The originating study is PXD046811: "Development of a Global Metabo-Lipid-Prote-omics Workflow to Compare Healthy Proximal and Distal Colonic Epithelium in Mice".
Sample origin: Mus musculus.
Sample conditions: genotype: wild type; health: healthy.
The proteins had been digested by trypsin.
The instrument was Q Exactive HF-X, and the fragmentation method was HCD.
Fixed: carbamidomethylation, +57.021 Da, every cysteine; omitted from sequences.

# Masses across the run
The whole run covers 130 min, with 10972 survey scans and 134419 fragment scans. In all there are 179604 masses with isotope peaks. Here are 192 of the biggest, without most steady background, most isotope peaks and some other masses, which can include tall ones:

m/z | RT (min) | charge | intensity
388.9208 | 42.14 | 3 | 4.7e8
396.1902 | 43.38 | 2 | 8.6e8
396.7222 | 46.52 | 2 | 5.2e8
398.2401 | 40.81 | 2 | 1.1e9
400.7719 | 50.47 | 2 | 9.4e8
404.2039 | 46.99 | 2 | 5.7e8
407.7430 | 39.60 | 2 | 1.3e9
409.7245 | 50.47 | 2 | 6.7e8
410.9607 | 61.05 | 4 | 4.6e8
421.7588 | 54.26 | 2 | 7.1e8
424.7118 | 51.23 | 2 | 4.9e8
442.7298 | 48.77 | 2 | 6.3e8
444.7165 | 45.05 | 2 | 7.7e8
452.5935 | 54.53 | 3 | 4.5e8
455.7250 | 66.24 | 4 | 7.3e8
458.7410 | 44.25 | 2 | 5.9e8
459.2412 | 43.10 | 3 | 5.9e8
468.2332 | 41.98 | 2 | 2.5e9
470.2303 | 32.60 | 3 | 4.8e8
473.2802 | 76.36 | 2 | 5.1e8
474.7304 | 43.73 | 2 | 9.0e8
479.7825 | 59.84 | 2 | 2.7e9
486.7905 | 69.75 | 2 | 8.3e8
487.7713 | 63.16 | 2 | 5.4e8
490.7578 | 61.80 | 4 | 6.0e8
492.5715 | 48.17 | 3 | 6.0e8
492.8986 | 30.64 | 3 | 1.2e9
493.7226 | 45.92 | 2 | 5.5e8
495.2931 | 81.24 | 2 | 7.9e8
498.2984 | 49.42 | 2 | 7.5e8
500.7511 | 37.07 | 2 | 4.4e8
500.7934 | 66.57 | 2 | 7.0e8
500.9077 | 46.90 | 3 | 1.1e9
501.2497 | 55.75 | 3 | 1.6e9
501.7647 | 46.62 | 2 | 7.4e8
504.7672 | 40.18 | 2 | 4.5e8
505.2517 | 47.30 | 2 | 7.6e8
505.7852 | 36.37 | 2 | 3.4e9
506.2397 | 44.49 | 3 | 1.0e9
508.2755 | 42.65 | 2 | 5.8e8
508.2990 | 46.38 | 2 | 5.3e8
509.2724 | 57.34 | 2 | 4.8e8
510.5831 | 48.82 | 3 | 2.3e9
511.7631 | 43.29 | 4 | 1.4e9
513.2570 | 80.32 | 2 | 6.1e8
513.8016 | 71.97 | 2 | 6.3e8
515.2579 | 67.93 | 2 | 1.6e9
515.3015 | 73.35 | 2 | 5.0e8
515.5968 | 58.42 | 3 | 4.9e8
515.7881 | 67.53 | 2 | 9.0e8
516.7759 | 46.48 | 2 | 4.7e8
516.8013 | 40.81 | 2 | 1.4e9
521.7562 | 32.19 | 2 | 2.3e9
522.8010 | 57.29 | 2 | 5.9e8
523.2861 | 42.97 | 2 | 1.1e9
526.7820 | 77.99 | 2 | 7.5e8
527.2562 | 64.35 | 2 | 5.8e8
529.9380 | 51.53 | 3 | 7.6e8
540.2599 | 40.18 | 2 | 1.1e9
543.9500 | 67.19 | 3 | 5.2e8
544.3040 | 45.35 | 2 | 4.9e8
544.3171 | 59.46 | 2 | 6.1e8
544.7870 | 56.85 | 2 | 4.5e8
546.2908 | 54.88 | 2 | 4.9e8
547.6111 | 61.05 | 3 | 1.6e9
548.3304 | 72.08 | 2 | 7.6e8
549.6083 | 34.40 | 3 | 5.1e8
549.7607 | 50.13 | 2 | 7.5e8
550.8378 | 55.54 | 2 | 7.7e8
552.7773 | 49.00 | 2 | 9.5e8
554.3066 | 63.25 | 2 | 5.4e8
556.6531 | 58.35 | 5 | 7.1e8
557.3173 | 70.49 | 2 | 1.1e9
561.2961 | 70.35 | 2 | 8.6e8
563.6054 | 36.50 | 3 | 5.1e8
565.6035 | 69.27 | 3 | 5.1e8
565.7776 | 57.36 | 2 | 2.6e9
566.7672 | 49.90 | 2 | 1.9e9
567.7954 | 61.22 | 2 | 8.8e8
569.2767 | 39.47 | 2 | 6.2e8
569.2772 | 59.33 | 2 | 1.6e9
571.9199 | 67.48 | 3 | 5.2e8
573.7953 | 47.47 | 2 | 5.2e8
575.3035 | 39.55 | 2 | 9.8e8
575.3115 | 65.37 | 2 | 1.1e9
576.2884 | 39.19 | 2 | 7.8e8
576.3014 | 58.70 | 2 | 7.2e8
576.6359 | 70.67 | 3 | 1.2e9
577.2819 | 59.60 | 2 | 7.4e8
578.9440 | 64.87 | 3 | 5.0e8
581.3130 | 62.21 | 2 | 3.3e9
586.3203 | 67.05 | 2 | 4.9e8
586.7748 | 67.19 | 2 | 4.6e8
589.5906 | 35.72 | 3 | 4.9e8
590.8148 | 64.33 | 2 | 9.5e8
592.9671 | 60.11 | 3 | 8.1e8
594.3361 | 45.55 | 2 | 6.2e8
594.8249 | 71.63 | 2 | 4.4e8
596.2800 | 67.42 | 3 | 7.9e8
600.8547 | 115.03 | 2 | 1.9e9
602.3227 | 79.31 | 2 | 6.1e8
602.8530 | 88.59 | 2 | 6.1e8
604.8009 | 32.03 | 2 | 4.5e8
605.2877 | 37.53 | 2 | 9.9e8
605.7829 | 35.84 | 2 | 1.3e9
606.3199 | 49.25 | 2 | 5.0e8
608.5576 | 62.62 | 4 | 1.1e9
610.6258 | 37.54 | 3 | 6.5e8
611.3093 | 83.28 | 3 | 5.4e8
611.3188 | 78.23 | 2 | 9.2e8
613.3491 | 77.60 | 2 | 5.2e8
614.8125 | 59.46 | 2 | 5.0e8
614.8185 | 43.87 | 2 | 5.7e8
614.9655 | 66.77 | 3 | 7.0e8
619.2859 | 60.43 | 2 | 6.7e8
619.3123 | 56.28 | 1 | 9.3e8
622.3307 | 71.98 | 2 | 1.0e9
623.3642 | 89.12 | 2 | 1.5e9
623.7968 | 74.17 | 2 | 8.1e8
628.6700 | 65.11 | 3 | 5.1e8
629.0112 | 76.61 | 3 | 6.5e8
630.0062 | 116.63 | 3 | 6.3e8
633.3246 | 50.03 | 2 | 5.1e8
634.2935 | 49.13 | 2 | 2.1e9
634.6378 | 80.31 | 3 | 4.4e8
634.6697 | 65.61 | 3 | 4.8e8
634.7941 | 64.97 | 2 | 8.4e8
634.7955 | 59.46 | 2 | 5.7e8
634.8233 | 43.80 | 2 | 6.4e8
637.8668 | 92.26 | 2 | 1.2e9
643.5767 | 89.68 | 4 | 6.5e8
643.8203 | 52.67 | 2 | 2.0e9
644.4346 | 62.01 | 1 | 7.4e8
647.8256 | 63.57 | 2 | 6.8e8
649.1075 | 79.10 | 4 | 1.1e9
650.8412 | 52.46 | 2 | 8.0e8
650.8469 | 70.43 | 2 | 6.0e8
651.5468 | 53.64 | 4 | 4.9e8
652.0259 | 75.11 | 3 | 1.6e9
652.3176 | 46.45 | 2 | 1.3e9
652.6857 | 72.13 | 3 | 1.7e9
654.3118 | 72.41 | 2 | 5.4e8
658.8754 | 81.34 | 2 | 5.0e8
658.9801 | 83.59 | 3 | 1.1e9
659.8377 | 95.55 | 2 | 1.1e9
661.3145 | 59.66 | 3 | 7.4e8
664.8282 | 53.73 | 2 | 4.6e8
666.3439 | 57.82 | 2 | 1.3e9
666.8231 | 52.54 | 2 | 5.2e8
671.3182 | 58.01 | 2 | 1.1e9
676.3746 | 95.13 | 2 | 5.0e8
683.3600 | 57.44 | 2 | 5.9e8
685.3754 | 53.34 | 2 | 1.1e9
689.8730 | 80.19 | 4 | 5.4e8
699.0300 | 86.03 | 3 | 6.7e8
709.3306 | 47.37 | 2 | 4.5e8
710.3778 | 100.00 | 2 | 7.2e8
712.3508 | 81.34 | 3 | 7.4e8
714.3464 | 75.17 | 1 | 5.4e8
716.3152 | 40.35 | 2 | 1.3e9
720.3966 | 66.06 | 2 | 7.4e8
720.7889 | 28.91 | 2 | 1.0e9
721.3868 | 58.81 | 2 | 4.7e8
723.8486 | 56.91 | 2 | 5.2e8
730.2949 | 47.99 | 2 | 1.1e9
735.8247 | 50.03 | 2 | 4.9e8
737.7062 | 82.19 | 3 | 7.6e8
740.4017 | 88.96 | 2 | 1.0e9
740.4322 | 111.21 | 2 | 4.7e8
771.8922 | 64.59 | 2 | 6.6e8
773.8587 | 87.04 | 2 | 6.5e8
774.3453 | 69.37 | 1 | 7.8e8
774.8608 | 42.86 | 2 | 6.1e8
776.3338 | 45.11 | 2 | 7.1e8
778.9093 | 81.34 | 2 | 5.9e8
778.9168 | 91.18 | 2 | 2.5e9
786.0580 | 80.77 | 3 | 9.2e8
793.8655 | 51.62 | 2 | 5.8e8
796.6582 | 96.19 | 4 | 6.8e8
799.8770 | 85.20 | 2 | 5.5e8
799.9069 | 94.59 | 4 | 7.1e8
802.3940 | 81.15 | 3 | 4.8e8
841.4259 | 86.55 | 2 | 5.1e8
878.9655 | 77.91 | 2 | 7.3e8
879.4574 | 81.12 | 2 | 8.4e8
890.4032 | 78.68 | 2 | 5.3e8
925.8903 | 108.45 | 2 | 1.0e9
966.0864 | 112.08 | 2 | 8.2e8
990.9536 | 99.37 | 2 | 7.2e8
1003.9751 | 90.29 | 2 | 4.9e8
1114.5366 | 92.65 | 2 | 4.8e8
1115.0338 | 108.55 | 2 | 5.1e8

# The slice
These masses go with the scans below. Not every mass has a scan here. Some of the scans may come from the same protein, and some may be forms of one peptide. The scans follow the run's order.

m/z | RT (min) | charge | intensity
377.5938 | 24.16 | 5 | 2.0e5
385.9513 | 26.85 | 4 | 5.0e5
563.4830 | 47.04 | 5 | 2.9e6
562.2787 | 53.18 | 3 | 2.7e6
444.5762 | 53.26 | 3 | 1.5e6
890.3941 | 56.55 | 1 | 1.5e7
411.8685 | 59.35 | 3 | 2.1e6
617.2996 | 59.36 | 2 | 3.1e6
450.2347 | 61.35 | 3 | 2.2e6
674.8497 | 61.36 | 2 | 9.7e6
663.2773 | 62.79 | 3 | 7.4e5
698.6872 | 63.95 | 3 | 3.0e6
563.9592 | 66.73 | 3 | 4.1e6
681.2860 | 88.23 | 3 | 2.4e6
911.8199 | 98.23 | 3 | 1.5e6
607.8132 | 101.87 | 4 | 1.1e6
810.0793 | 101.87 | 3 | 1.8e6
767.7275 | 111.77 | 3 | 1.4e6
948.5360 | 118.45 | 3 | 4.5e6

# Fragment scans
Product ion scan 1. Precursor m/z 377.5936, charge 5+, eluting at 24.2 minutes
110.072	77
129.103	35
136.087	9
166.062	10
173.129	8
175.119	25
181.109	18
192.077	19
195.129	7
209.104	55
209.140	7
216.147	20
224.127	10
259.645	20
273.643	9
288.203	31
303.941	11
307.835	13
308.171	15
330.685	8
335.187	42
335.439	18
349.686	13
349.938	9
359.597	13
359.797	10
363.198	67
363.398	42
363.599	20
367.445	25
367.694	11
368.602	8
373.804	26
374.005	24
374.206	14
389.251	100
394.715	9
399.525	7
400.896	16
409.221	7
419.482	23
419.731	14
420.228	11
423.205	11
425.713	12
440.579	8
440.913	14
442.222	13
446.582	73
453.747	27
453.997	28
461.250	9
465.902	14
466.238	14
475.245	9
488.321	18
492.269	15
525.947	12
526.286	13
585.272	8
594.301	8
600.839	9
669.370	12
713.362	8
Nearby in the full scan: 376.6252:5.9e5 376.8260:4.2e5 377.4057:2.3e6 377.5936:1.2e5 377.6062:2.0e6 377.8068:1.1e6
Top candidate: AHVTHHPRSEDEVTLR (prob. 0.90)
Fragment ions: y1 +R = 175.119, y2 +L = 288.203, y3 +T = 389.251, y3 2+ = 195.129, y4 +V = 488.321, b2 +AH = 209.104, b3 +V = 308.171, b4 +T = 409.221, b5 2+ +H = 273.643, b11 3+ = 423.205, a2 = 181.109, internal HVTH = 475.245, immonium H = 110.072

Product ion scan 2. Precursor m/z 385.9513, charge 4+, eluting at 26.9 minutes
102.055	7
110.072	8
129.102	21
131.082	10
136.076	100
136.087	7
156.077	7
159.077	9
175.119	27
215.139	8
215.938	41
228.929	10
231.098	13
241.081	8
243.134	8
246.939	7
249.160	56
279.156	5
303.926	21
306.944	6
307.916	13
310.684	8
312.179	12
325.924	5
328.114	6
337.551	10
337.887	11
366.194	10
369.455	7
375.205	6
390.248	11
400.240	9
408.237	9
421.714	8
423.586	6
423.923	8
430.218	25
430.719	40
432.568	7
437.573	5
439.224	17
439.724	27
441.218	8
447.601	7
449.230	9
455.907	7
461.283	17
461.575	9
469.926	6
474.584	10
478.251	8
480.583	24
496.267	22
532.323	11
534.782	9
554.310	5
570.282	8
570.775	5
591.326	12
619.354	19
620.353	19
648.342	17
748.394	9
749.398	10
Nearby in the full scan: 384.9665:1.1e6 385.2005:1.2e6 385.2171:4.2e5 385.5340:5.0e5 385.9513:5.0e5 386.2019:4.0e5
Top candidate: TGSNLDRDKLEHR (prob. 0.99)
Fragment ions: y1 +R = 175.119, y2 +H = 312.179, y3 +E = 441.218, y4 +L = 554.310, y8 2+ = 534.782, y9 2+ +L = 591.326, y10 2+ +N = 648.342, y10 3+ = 432.568, y11 3+ +S = 461.575, y12 3+ +G = 480.583, b2 +TG = 159.077, a2 = 131.082, immonium E = 102.055, immonium H = 110.072

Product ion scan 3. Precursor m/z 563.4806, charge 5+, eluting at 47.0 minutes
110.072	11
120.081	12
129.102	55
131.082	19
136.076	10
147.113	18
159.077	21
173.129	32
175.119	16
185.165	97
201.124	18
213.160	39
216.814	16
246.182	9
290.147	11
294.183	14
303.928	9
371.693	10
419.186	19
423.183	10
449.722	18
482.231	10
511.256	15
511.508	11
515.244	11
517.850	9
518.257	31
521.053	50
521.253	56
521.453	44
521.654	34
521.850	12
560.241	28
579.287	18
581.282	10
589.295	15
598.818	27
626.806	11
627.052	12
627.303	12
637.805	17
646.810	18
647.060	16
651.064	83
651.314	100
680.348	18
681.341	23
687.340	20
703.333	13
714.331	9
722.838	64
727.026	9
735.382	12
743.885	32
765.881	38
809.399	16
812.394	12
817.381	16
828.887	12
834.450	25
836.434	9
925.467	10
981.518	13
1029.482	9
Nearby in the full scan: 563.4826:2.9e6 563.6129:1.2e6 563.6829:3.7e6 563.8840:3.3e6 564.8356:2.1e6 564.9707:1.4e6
Top candidate: VLPGMHHPIQMKPADSEKNNAVEDR (prob. 0.99)
Fragment ions: y1 +R = 175.119, y2 +D = 290.147, y3 +E = 419.186, y4 +V = 518.257, y5 +A = 589.295, y6 +N = 703.333, y7 +N = 817.381, y10 2+ +SEK = 581.282, y13 2+ +PAD = 722.838, y13 3+ = 482.231, y18 3+ = 681.341, y19 3+ +H = 727.026, y23 5+ = 521.053, b2 +VL = 213.160, y13-NH3 2+ = 714.331, a2 = 185.165, internal PGMH = 423.183, internal PGMHH = 560.241, immonium H = 110.072, y23 5+ M+1 = 521.253, y23 5+ M+2 = 521.453, y23 5+ M+3 = 521.654

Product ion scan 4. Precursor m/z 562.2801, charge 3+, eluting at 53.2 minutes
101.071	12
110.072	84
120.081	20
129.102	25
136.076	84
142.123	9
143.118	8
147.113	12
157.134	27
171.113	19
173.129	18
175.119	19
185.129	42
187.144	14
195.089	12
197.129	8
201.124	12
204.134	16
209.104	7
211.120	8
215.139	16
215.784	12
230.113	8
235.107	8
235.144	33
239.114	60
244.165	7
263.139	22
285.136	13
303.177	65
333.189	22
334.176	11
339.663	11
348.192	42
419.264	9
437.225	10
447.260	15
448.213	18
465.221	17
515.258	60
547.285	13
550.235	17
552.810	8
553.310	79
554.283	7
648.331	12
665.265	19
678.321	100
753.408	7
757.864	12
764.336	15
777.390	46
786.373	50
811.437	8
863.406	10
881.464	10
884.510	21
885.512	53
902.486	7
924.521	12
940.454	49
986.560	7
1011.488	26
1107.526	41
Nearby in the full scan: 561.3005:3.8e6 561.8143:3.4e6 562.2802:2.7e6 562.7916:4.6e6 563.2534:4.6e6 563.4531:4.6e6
Top candidate: LGAQAHPFVVDCSQR (prob. 0.99)
Fragment ions: y1 +R = 175.119, y2 +Q = 303.177, y4 +CS = 550.235, y5 +D = 665.265, y6 +V = 764.336, y7 +V = 863.406, y9 +PF = 1107.526, y13 2+ = 757.864, y14 2+ +G = 786.373, b2 +LG = 171.113, a2 = 143.118, immonium Q = 101.071, immonium H = 110.072, immonium F = 120.081

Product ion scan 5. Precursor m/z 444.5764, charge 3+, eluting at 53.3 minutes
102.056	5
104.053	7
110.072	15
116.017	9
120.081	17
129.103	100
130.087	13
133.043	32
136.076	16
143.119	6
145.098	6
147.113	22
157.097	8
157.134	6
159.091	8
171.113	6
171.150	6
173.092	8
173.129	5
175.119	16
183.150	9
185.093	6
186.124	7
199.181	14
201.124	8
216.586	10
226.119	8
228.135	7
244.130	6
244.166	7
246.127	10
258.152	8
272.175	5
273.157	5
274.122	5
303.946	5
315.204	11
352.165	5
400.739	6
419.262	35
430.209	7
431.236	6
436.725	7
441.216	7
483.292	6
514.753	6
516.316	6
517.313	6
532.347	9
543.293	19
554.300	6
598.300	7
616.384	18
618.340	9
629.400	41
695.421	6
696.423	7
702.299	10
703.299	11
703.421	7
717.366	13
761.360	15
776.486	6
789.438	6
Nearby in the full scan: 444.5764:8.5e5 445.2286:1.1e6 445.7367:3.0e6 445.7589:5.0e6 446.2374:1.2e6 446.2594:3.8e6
Top candidate: DKWLCPLSGKK (prob. 0.99)
Fragment ions: y1 +K = 147.113, y4 +SGK = 419.262, y5 +L = 532.347, y6 +P = 629.400, y6 2+ = 315.204, y7 +C = 789.438, b2 +DK = 244.130, b3 +W = 430.209, b4 +L = 543.293, b5 2+ +C = 352.165, y1-H2O = 129.103, y1-NH3 = 130.087, b2-H2O = 226.119, internal SGK = 273.157, internal PLSGK = 483.292, immonium C(cam) = 133.043, immonium W = 159.091

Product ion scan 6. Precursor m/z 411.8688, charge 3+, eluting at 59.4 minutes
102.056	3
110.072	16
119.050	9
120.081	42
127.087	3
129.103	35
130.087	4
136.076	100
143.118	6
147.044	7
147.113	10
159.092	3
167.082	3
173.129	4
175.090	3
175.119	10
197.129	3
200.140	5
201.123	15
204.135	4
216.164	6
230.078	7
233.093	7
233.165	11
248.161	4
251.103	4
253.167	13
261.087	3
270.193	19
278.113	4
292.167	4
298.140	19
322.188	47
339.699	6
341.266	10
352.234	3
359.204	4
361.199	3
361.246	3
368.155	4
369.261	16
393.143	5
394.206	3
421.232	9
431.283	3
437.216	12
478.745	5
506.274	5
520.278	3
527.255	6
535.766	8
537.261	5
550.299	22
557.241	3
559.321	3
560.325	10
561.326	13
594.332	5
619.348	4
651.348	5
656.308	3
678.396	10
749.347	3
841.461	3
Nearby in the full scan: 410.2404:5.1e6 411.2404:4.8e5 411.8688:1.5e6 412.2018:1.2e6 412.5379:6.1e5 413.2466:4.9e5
Top candidate: YNDYKLDFR (prob. 0.99)
Fragment ions: y1 +R = 175.119, y2 +F = 322.188, y3 +D = 437.216, y4 +L = 550.299, y5 +K = 678.396, y5 2+ = 339.699, y6 +Y = 841.461, y6 2+ = 421.232, y7 2+ +D = 478.745, y8 2+ +N = 535.766, b2 +YN = 278.113, b3 +D = 393.143, y8-NH3 2+ = 527.255, b2-NH3 = 261.087, internal ND = 230.078, internal YK = 292.167, internal DYKL = 520.278, immonium F = 120.081, immonium Y = 136.076

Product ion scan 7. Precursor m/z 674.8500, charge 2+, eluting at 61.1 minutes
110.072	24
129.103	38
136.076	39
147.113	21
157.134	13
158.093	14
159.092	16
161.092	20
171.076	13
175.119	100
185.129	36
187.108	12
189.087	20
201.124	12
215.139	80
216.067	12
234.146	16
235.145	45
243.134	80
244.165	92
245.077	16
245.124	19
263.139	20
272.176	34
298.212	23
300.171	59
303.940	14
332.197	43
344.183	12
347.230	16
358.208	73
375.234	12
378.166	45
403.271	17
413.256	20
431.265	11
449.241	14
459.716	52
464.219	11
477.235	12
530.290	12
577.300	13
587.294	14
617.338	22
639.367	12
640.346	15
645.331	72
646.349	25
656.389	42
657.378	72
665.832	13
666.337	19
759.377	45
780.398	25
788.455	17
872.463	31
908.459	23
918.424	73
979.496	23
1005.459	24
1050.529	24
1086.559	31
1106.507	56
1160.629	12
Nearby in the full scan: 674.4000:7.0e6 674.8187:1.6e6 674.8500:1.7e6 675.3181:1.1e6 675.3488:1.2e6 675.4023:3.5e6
Top candidate: TSDGSIQEAIISK (prob. 0.85); or other (prob. 0.15)
Fragment ions: y1 +K = 147.113, y2 +S = 234.146, y3 +I = 347.230, y7 = 788.455, y11 = 1160.629, b2 +TS = 189.087, y1-H2O = 129.103, b2-H2O = 171.076, a2 = 161.092, prec-NH3 2+ = 666.337
Looks chimeric with: YVDVLNPSGTQR, 2+, precursor 674.85. Ions: y1 = 175.119, b2 = 263.139, b3 = 378.166, b4 = 477.235, y6 = 645.331, y7 = 759.377, y8 = 872.463, y10 = 1086.559

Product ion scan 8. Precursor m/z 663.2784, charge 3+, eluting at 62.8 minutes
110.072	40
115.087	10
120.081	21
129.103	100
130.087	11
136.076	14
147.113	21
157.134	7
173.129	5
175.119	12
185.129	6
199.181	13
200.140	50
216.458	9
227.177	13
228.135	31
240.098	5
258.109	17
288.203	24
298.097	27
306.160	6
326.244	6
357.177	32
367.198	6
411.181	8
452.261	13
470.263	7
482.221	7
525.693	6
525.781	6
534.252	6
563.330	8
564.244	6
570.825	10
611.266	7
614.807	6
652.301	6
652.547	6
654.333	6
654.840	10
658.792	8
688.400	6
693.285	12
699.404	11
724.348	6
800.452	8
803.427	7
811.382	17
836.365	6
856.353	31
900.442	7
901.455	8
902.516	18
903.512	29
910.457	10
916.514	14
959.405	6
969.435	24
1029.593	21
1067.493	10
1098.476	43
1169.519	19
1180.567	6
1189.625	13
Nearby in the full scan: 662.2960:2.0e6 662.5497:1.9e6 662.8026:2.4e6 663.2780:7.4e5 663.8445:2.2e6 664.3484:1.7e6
Top candidate: FDGCHCDSVVSLEN[Deamidated]GYK (prob. 0.90)
Fragment ions: y1 +K = 147.113, y3 +GY = 367.198, y4 +N[Deamidated] = 482.221, y5 +E = 611.266, y6 +L = 724.348, y7 +S = 811.382, y8 +V = 910.457, y1-H2O = 129.103, y1-NH3 = 130.087, immonium H = 110.072, immonium F = 120.081, immonium Y = 136.076

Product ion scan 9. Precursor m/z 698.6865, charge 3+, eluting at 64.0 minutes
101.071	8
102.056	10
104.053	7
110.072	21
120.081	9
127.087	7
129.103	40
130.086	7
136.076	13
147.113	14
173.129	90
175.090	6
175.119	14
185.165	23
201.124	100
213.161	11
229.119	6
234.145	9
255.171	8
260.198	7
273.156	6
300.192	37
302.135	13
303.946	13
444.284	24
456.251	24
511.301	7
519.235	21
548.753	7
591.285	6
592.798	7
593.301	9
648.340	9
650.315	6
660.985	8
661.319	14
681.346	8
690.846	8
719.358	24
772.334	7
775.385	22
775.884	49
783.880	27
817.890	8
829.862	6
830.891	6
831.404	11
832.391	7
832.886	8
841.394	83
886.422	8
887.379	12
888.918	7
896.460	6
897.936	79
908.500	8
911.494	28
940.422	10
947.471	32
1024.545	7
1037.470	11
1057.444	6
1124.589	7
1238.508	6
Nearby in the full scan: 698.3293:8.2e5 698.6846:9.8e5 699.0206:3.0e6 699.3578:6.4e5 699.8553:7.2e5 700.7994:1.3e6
Top candidate: SLVIDEGEDDLGRGGHPLSK (prob. 0.99)
Fragment ions: y1 +K = 147.113, y2 +S = 234.145, y4 +PL = 444.284, y9 = 908.500, y10 2+ +L = 511.301, y13 2+ +EDD = 690.846, y14 2+ +G = 719.358, y15 2+ +E = 783.880, y16 2+ +D = 841.394, y17 2+ +I = 897.936, y18 2+ +V = 947.471, b2 +SL = 201.124, b3 +V = 300.192, y1-H2O = 129.103, y1-NH3 = 130.086, y16-H2O 2+ = 832.391, y16-NH3 2+ = 832.886, b9-H2O = 940.422, a2 = 173.129, internal LV-CO = 185.165, internal LV = 213.161, internal ID = 229.119, immonium E = 102.056, immonium H = 110.072

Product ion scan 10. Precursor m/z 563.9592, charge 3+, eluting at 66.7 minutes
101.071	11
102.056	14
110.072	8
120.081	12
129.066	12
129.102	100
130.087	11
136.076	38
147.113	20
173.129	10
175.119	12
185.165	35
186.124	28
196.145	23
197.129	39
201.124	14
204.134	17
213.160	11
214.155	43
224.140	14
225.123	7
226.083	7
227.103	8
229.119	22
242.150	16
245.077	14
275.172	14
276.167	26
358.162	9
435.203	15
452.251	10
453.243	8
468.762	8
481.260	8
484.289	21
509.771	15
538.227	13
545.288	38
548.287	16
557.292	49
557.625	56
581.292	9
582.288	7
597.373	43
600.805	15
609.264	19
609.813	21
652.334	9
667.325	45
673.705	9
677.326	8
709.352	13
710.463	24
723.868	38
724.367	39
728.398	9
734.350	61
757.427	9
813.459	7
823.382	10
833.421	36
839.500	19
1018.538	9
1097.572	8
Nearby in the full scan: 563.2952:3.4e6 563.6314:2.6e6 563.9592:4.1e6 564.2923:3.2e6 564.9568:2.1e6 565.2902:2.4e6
Top candidate: IRVDILENQAM[Oxidation]DTR (prob. 0.90)
Fragment ions: y1 +R = 175.119, y2 +T = 276.167, y4 +M[Oxidation]D = 538.227, y5 +A = 609.264, b4 = 484.289, b5 +I = 597.373, b6 +L = 710.463, b7 +E = 839.500, b8-NH3 2+ = 468.762, immonium Q = 101.071, immonium E = 102.056
Looks chimeric with: QILDEAGKVGELCAGK, 3+, precursor 563.30. Ions: y1 = 147.113, y2 = 204.134, b2 = 242.150, y3 = 275.172, y4 = 435.203, y5 = 548.287, y6 = 677.326, y7 = 734.350, y8 = 833.421, y10 = 1018.538

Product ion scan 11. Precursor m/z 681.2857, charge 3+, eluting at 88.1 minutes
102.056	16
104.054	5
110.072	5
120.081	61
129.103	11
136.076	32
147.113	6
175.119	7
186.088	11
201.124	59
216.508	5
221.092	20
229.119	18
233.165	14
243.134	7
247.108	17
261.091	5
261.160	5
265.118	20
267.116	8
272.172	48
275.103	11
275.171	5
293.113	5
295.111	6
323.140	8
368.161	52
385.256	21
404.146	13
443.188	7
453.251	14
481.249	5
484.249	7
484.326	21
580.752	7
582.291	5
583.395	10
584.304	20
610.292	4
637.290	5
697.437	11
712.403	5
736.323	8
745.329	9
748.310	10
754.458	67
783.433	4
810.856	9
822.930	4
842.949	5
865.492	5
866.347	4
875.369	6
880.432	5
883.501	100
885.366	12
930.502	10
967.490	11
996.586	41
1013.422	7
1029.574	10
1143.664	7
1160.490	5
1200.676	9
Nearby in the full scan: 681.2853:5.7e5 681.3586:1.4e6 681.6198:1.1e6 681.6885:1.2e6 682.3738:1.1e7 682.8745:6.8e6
Top candidate: EYEMESLFQHYCYSR (prob. 0.99)
Fragment ions: y1 +R = 175.119, y5 = 748.310, y6 +H = 885.366, y6 2+ = 443.188, y7 +Q = 1013.422, y8 +F = 1160.490, y8 2+ = 580.752, y9 2+ +L = 637.290, y11 2+ +ES = 745.329, y12 2+ +M = 810.856, y13 2+ +E = 875.369, b2 +EY = 293.113, y11-H2O 2+ = 736.323, b2-H2O = 275.103, b3-H2O = 404.146, a1 = 102.056, a2 = 265.118, immonium M = 104.054, immonium H = 110.072, immonium F = 120.081, immonium Y = 136.076
Looks chimeric with: DLEGENIEIVFAKPPDQK, 3+, precursor 681.35. Ions: y1 = 147.113, b2 = 229.119, y2 = 275.171, y5 = 584.304, y6 = 712.403, y7 = 783.433, y8 = 930.502, y9 = 1029.574

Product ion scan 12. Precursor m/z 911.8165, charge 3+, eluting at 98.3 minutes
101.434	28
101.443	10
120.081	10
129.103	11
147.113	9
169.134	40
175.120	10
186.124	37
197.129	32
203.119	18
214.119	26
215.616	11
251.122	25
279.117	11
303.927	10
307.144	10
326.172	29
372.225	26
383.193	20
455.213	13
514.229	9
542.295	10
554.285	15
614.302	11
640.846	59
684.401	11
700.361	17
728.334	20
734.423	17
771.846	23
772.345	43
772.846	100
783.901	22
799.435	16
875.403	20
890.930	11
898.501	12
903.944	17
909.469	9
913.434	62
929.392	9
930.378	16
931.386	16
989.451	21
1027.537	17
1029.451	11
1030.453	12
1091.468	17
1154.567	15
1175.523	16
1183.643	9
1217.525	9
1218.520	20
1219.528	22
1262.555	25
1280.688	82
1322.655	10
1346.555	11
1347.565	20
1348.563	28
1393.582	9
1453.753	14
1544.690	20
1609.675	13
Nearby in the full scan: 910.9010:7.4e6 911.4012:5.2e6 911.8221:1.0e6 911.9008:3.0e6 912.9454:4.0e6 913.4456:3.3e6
Top candidate: GAKGEVSAPDLEVSLPGVEVDIQAPGAK (prob. 0.90)
Fragment ions: y1 +K = 147.113, y4 +PGA = 372.225, y7 +IQA = 684.401, y8 +D = 799.435, y9 +V = 898.501, y10 +E = 1027.537, y12 +GV = 1183.643, y13 +P = 1280.688, y13 2+ = 640.846, b6 = 542.295, b8 +SA = 700.361, b12 = 1154.567, b15 +VSL = 1453.753, y1-H2O = 129.103, b3-H2O 2+ = 120.081, b14-H2O = 1322.655, b19-H2O 2+ = 909.469, internal PDL = 326.172, internal PGVE = 383.193, internal PDLE = 455.213, internal PDLEV = 554.285

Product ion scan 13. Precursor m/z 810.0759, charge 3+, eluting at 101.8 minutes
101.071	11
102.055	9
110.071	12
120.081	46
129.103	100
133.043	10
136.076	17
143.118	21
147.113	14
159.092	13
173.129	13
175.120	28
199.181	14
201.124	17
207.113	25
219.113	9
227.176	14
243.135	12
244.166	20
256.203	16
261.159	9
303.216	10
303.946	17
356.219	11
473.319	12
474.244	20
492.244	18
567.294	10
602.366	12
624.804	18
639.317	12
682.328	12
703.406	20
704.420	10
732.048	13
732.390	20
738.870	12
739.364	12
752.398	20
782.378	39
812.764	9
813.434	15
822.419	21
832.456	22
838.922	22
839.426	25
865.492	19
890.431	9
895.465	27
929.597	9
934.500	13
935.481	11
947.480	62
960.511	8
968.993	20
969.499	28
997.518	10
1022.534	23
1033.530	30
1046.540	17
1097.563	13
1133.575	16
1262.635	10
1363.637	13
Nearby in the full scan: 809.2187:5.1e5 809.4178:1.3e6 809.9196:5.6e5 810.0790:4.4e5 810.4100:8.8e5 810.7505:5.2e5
Top candidate: SFKEFLLSLDDSVDETEAVKR (prob. 0.90)
Fragment ions: y1 +R = 175.120, y2 +K = 303.216, y4 +AV = 473.319, y5 +E = 602.366, y6 +T = 703.406, y7 +E = 832.456, y8 +D = 947.480, y8 2+ = 474.244, y9 +V = 1046.540, y10 +S = 1133.575, y10 2+ = 567.294, y11 2+ +D = 624.804, y12 +D = 1363.637, y12 2+ = 682.328, y13 2+ +L = 738.870, y14 2+ +S = 782.378, y15 2+ +L = 838.922, y16 2+ +L = 895.465, y17 2+ +F = 968.993, y18 2+ +E = 1033.530, y19 2+ +K = 1097.563, y19 3+ = 732.048, b4 = 492.244, b5 +F = 639.317, b6 +L = 752.398, b7 +L = 865.492, b8-H2O = 934.500, b8-NH3 = 935.481, a2 = 207.113, internal LS-CO = 173.129, internal LL-CO = 199.181, internal LS = 201.124, internal LL = 227.176, internal FL = 261.159, immonium E = 102.055, immonium F = 120.081, y15 2+ M+1 = 839.426, y17 2+ M+1 = 969.499

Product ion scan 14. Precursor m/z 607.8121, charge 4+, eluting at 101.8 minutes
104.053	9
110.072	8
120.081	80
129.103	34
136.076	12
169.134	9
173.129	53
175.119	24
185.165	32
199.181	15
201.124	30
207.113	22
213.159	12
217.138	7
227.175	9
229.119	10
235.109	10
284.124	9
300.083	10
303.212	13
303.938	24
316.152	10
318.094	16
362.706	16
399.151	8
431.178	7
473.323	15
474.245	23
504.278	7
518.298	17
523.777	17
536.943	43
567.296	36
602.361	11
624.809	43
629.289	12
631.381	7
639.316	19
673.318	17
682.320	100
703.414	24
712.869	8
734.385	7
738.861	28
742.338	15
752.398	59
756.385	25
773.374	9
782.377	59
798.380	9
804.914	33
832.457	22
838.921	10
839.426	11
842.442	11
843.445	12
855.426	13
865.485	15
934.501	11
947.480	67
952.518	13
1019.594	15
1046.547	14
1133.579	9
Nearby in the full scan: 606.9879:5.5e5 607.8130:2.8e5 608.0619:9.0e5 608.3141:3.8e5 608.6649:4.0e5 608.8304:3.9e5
Same neutral mass as scan 13, at another charge and at about the same time. The peaks in common include that scan's y9, y10, y10 2+, y11 2+, y12 2+, y13 2+, y14 2+ and y15 2+.
Top candidate: SFKEFLLSLDDSVDETEAVKR (prob. 0.99)
Fragment ions: y1 +R = 175.119, y2 +K = 303.212, y4 +AV = 473.323, y5 +E = 602.361, y6 +T = 703.414, y7 +E = 832.457, y8 +D = 947.480, y8 2+ = 474.245, y9 +V = 1046.547, y9 2+ = 523.777, y10 +S = 1133.579, y10 2+ = 567.296, y11 2+ +D = 624.809, y12 2+ +D = 682.320, y13 2+ +L = 738.861, y14 2+ +S = 782.377, y15 2+ +L = 838.921, b2 +SF = 235.109, b5 +KEF = 639.316, b6 +L = 752.398, b7 +L = 865.485, b8 +S = 952.518, y12-H2O 2+ = 673.318, y14-H2O 2+ = 773.374, b6-H2O = 734.385, b8-H2O = 934.501, a2 = 207.113, internal LS-CO = 173.129, internal LL-CO = 199.181, internal LS = 201.124, internal LL = 227.175, internal LD = 229.119, internal DDS-H2O = 300.083, internal SLD = 316.152, internal DDS = 318.094, internal SLDD = 431.178, internal KEFL = 518.298, immonium F = 120.081, y15 2+ M+1 = 839.426

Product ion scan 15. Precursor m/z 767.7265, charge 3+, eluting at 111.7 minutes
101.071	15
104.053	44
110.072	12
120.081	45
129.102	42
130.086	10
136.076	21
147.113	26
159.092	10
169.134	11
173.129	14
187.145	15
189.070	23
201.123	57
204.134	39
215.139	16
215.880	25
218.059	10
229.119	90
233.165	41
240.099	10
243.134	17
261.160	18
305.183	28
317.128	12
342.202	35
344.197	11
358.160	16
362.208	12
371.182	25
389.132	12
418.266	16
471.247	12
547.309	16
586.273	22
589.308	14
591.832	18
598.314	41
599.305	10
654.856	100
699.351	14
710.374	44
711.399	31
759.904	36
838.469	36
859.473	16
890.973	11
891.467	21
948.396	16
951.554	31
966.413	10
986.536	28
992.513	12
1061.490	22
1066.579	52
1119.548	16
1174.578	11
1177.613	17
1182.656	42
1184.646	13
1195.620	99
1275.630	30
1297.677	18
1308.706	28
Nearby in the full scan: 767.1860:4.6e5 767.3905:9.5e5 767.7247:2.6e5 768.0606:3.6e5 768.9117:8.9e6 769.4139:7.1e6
Top candidate: MGMSIIEQLDPVSFSNYLKK isolated at M+1 (prob. 0.75); or MGMSIIEQ[Deamidated]LDPVSFSNYLKK (prob. 0.15)
Fragment ions, taking the likeliest candidate: y1 +K = 147.113, y8 = 986.536, y10 +PV = 1182.656, y10 2+ = 591.832, y11 +D = 1297.677, y15 2+ = 890.973, b2 +MG = 189.070, y1-H2O = 129.102, y1-NH3 = 130.086, b4-H2O = 389.132, immonium Q = 101.071, immonium M = 104.053, immonium F = 120.081, immonium Y = 136.076, y15 2+ M+1 = 891.467

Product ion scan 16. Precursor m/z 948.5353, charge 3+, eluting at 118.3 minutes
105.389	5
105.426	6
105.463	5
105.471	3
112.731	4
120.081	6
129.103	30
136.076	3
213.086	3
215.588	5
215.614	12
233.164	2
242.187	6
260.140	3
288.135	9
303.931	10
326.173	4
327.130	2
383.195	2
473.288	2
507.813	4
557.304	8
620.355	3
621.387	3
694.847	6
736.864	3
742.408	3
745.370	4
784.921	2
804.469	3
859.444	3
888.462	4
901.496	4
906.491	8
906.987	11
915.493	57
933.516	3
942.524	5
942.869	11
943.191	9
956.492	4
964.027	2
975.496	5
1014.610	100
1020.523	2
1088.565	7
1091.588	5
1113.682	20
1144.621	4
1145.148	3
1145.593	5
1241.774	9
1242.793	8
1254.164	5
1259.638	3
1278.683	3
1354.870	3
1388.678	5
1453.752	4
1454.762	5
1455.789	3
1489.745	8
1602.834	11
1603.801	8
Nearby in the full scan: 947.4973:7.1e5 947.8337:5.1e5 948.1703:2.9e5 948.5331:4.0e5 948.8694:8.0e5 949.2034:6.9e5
Top candidate: [Acetyl]-ASTVRPSFSLGNETLKVPLALFALNR (prob. 0.99)
Fragment ions: y4 = 473.288, y5 +F = 620.355, y7 +AL = 804.469, y9 +PL = 1014.610, y9 2+ = 507.813, y10 +V = 1113.682, y11 +K = 1241.774, y11 2+ = 621.387, y12 +L = 1354.870, b5 = 557.304, b8 +PSF = 888.462, b9 +S = 975.496, b10 +L = 1088.565, b11 +G = 1145.593, b12 +N = 1259.638, b13 +E = 1388.678, b13 2+ = 694.847, b14 +T = 1489.745, b14 2+ = 745.370, b15 +L = 1602.834, b17 2+ +KV = 915.493, b18 2+ +P = 964.027, b4-H2O = 383.195, b14-NH3 2+ = 736.864, b17-H2O 2+ = 906.491, b17-NH3 2+ = 906.987, prec-H2O 3+ = 942.524, prec-NH3 3+ = 942.869, internal LK = 242.187, immonium F = 120.081

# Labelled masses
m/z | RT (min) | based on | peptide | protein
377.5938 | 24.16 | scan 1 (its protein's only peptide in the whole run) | AHVTHHPRSEDEVTLR | H2-T23 (rests on one peptide)
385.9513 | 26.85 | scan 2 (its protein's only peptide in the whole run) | TGSNLDRDKLEHR | Casp9 (rests on one peptide)
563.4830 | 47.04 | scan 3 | VLPGMHHPIQMKPADSEKNNAVEDR | Celf1
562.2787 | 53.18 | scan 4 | LGAQAHPFVVDCSQR | Hsd17b11
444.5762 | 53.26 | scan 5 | DKWLCPLSGKK | Srrt
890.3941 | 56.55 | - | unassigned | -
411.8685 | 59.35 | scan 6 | YNDYKLDFR | Srrt
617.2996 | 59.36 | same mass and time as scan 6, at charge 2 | YNDYKLDFR | Srrt
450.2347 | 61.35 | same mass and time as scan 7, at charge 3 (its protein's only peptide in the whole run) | TSDGSIQEAIISK | Arid4a (rests on one peptide)
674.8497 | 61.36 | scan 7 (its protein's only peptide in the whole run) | TSDGSIQEAIISK | Arid4a (rests on one peptide)
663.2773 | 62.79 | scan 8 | FDGCHCDSVVSLEN[Deamidated]GYK | Gla
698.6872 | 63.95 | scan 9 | SLVIDEGEDDLGRGGHPLSK | Ccs
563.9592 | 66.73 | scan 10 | IRVDILENQAM[Oxidation]DTR | Gstm2
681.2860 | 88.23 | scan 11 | EYEMESLFQHYCYSR | Pepd
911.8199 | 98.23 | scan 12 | GAKGEVSAPDLEVSLPGVEVDIQAPGAK | Ahnak2
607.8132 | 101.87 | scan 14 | SFKEFLLSLDDSVDETEAVKR | Srrt
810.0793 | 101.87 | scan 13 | SFKEFLLSLDDSVDETEAVKR | Srrt
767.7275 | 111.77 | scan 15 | MGMSIIEQLDPVSFSNYLKK isolated at M+1 (uncertain) | Memo1
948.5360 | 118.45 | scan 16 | [Acetyl]-ASTVRPSFSLGNETLKVPLALFALNR | Pepd

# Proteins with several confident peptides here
- Scans 5, 6, 13 and 14: 3 peptides of Serrate RNA effector molecule homolog (Srrt, Q99MR6). These scans cover residues 151-180 and 710-720 of its 875 residues.
- Scans 11 and 16: 2 peptides of Xaa-Pro dipeptidase (Pepd, Q11136). These scans cover residues 2-27 and 219-233 of its 493 residues.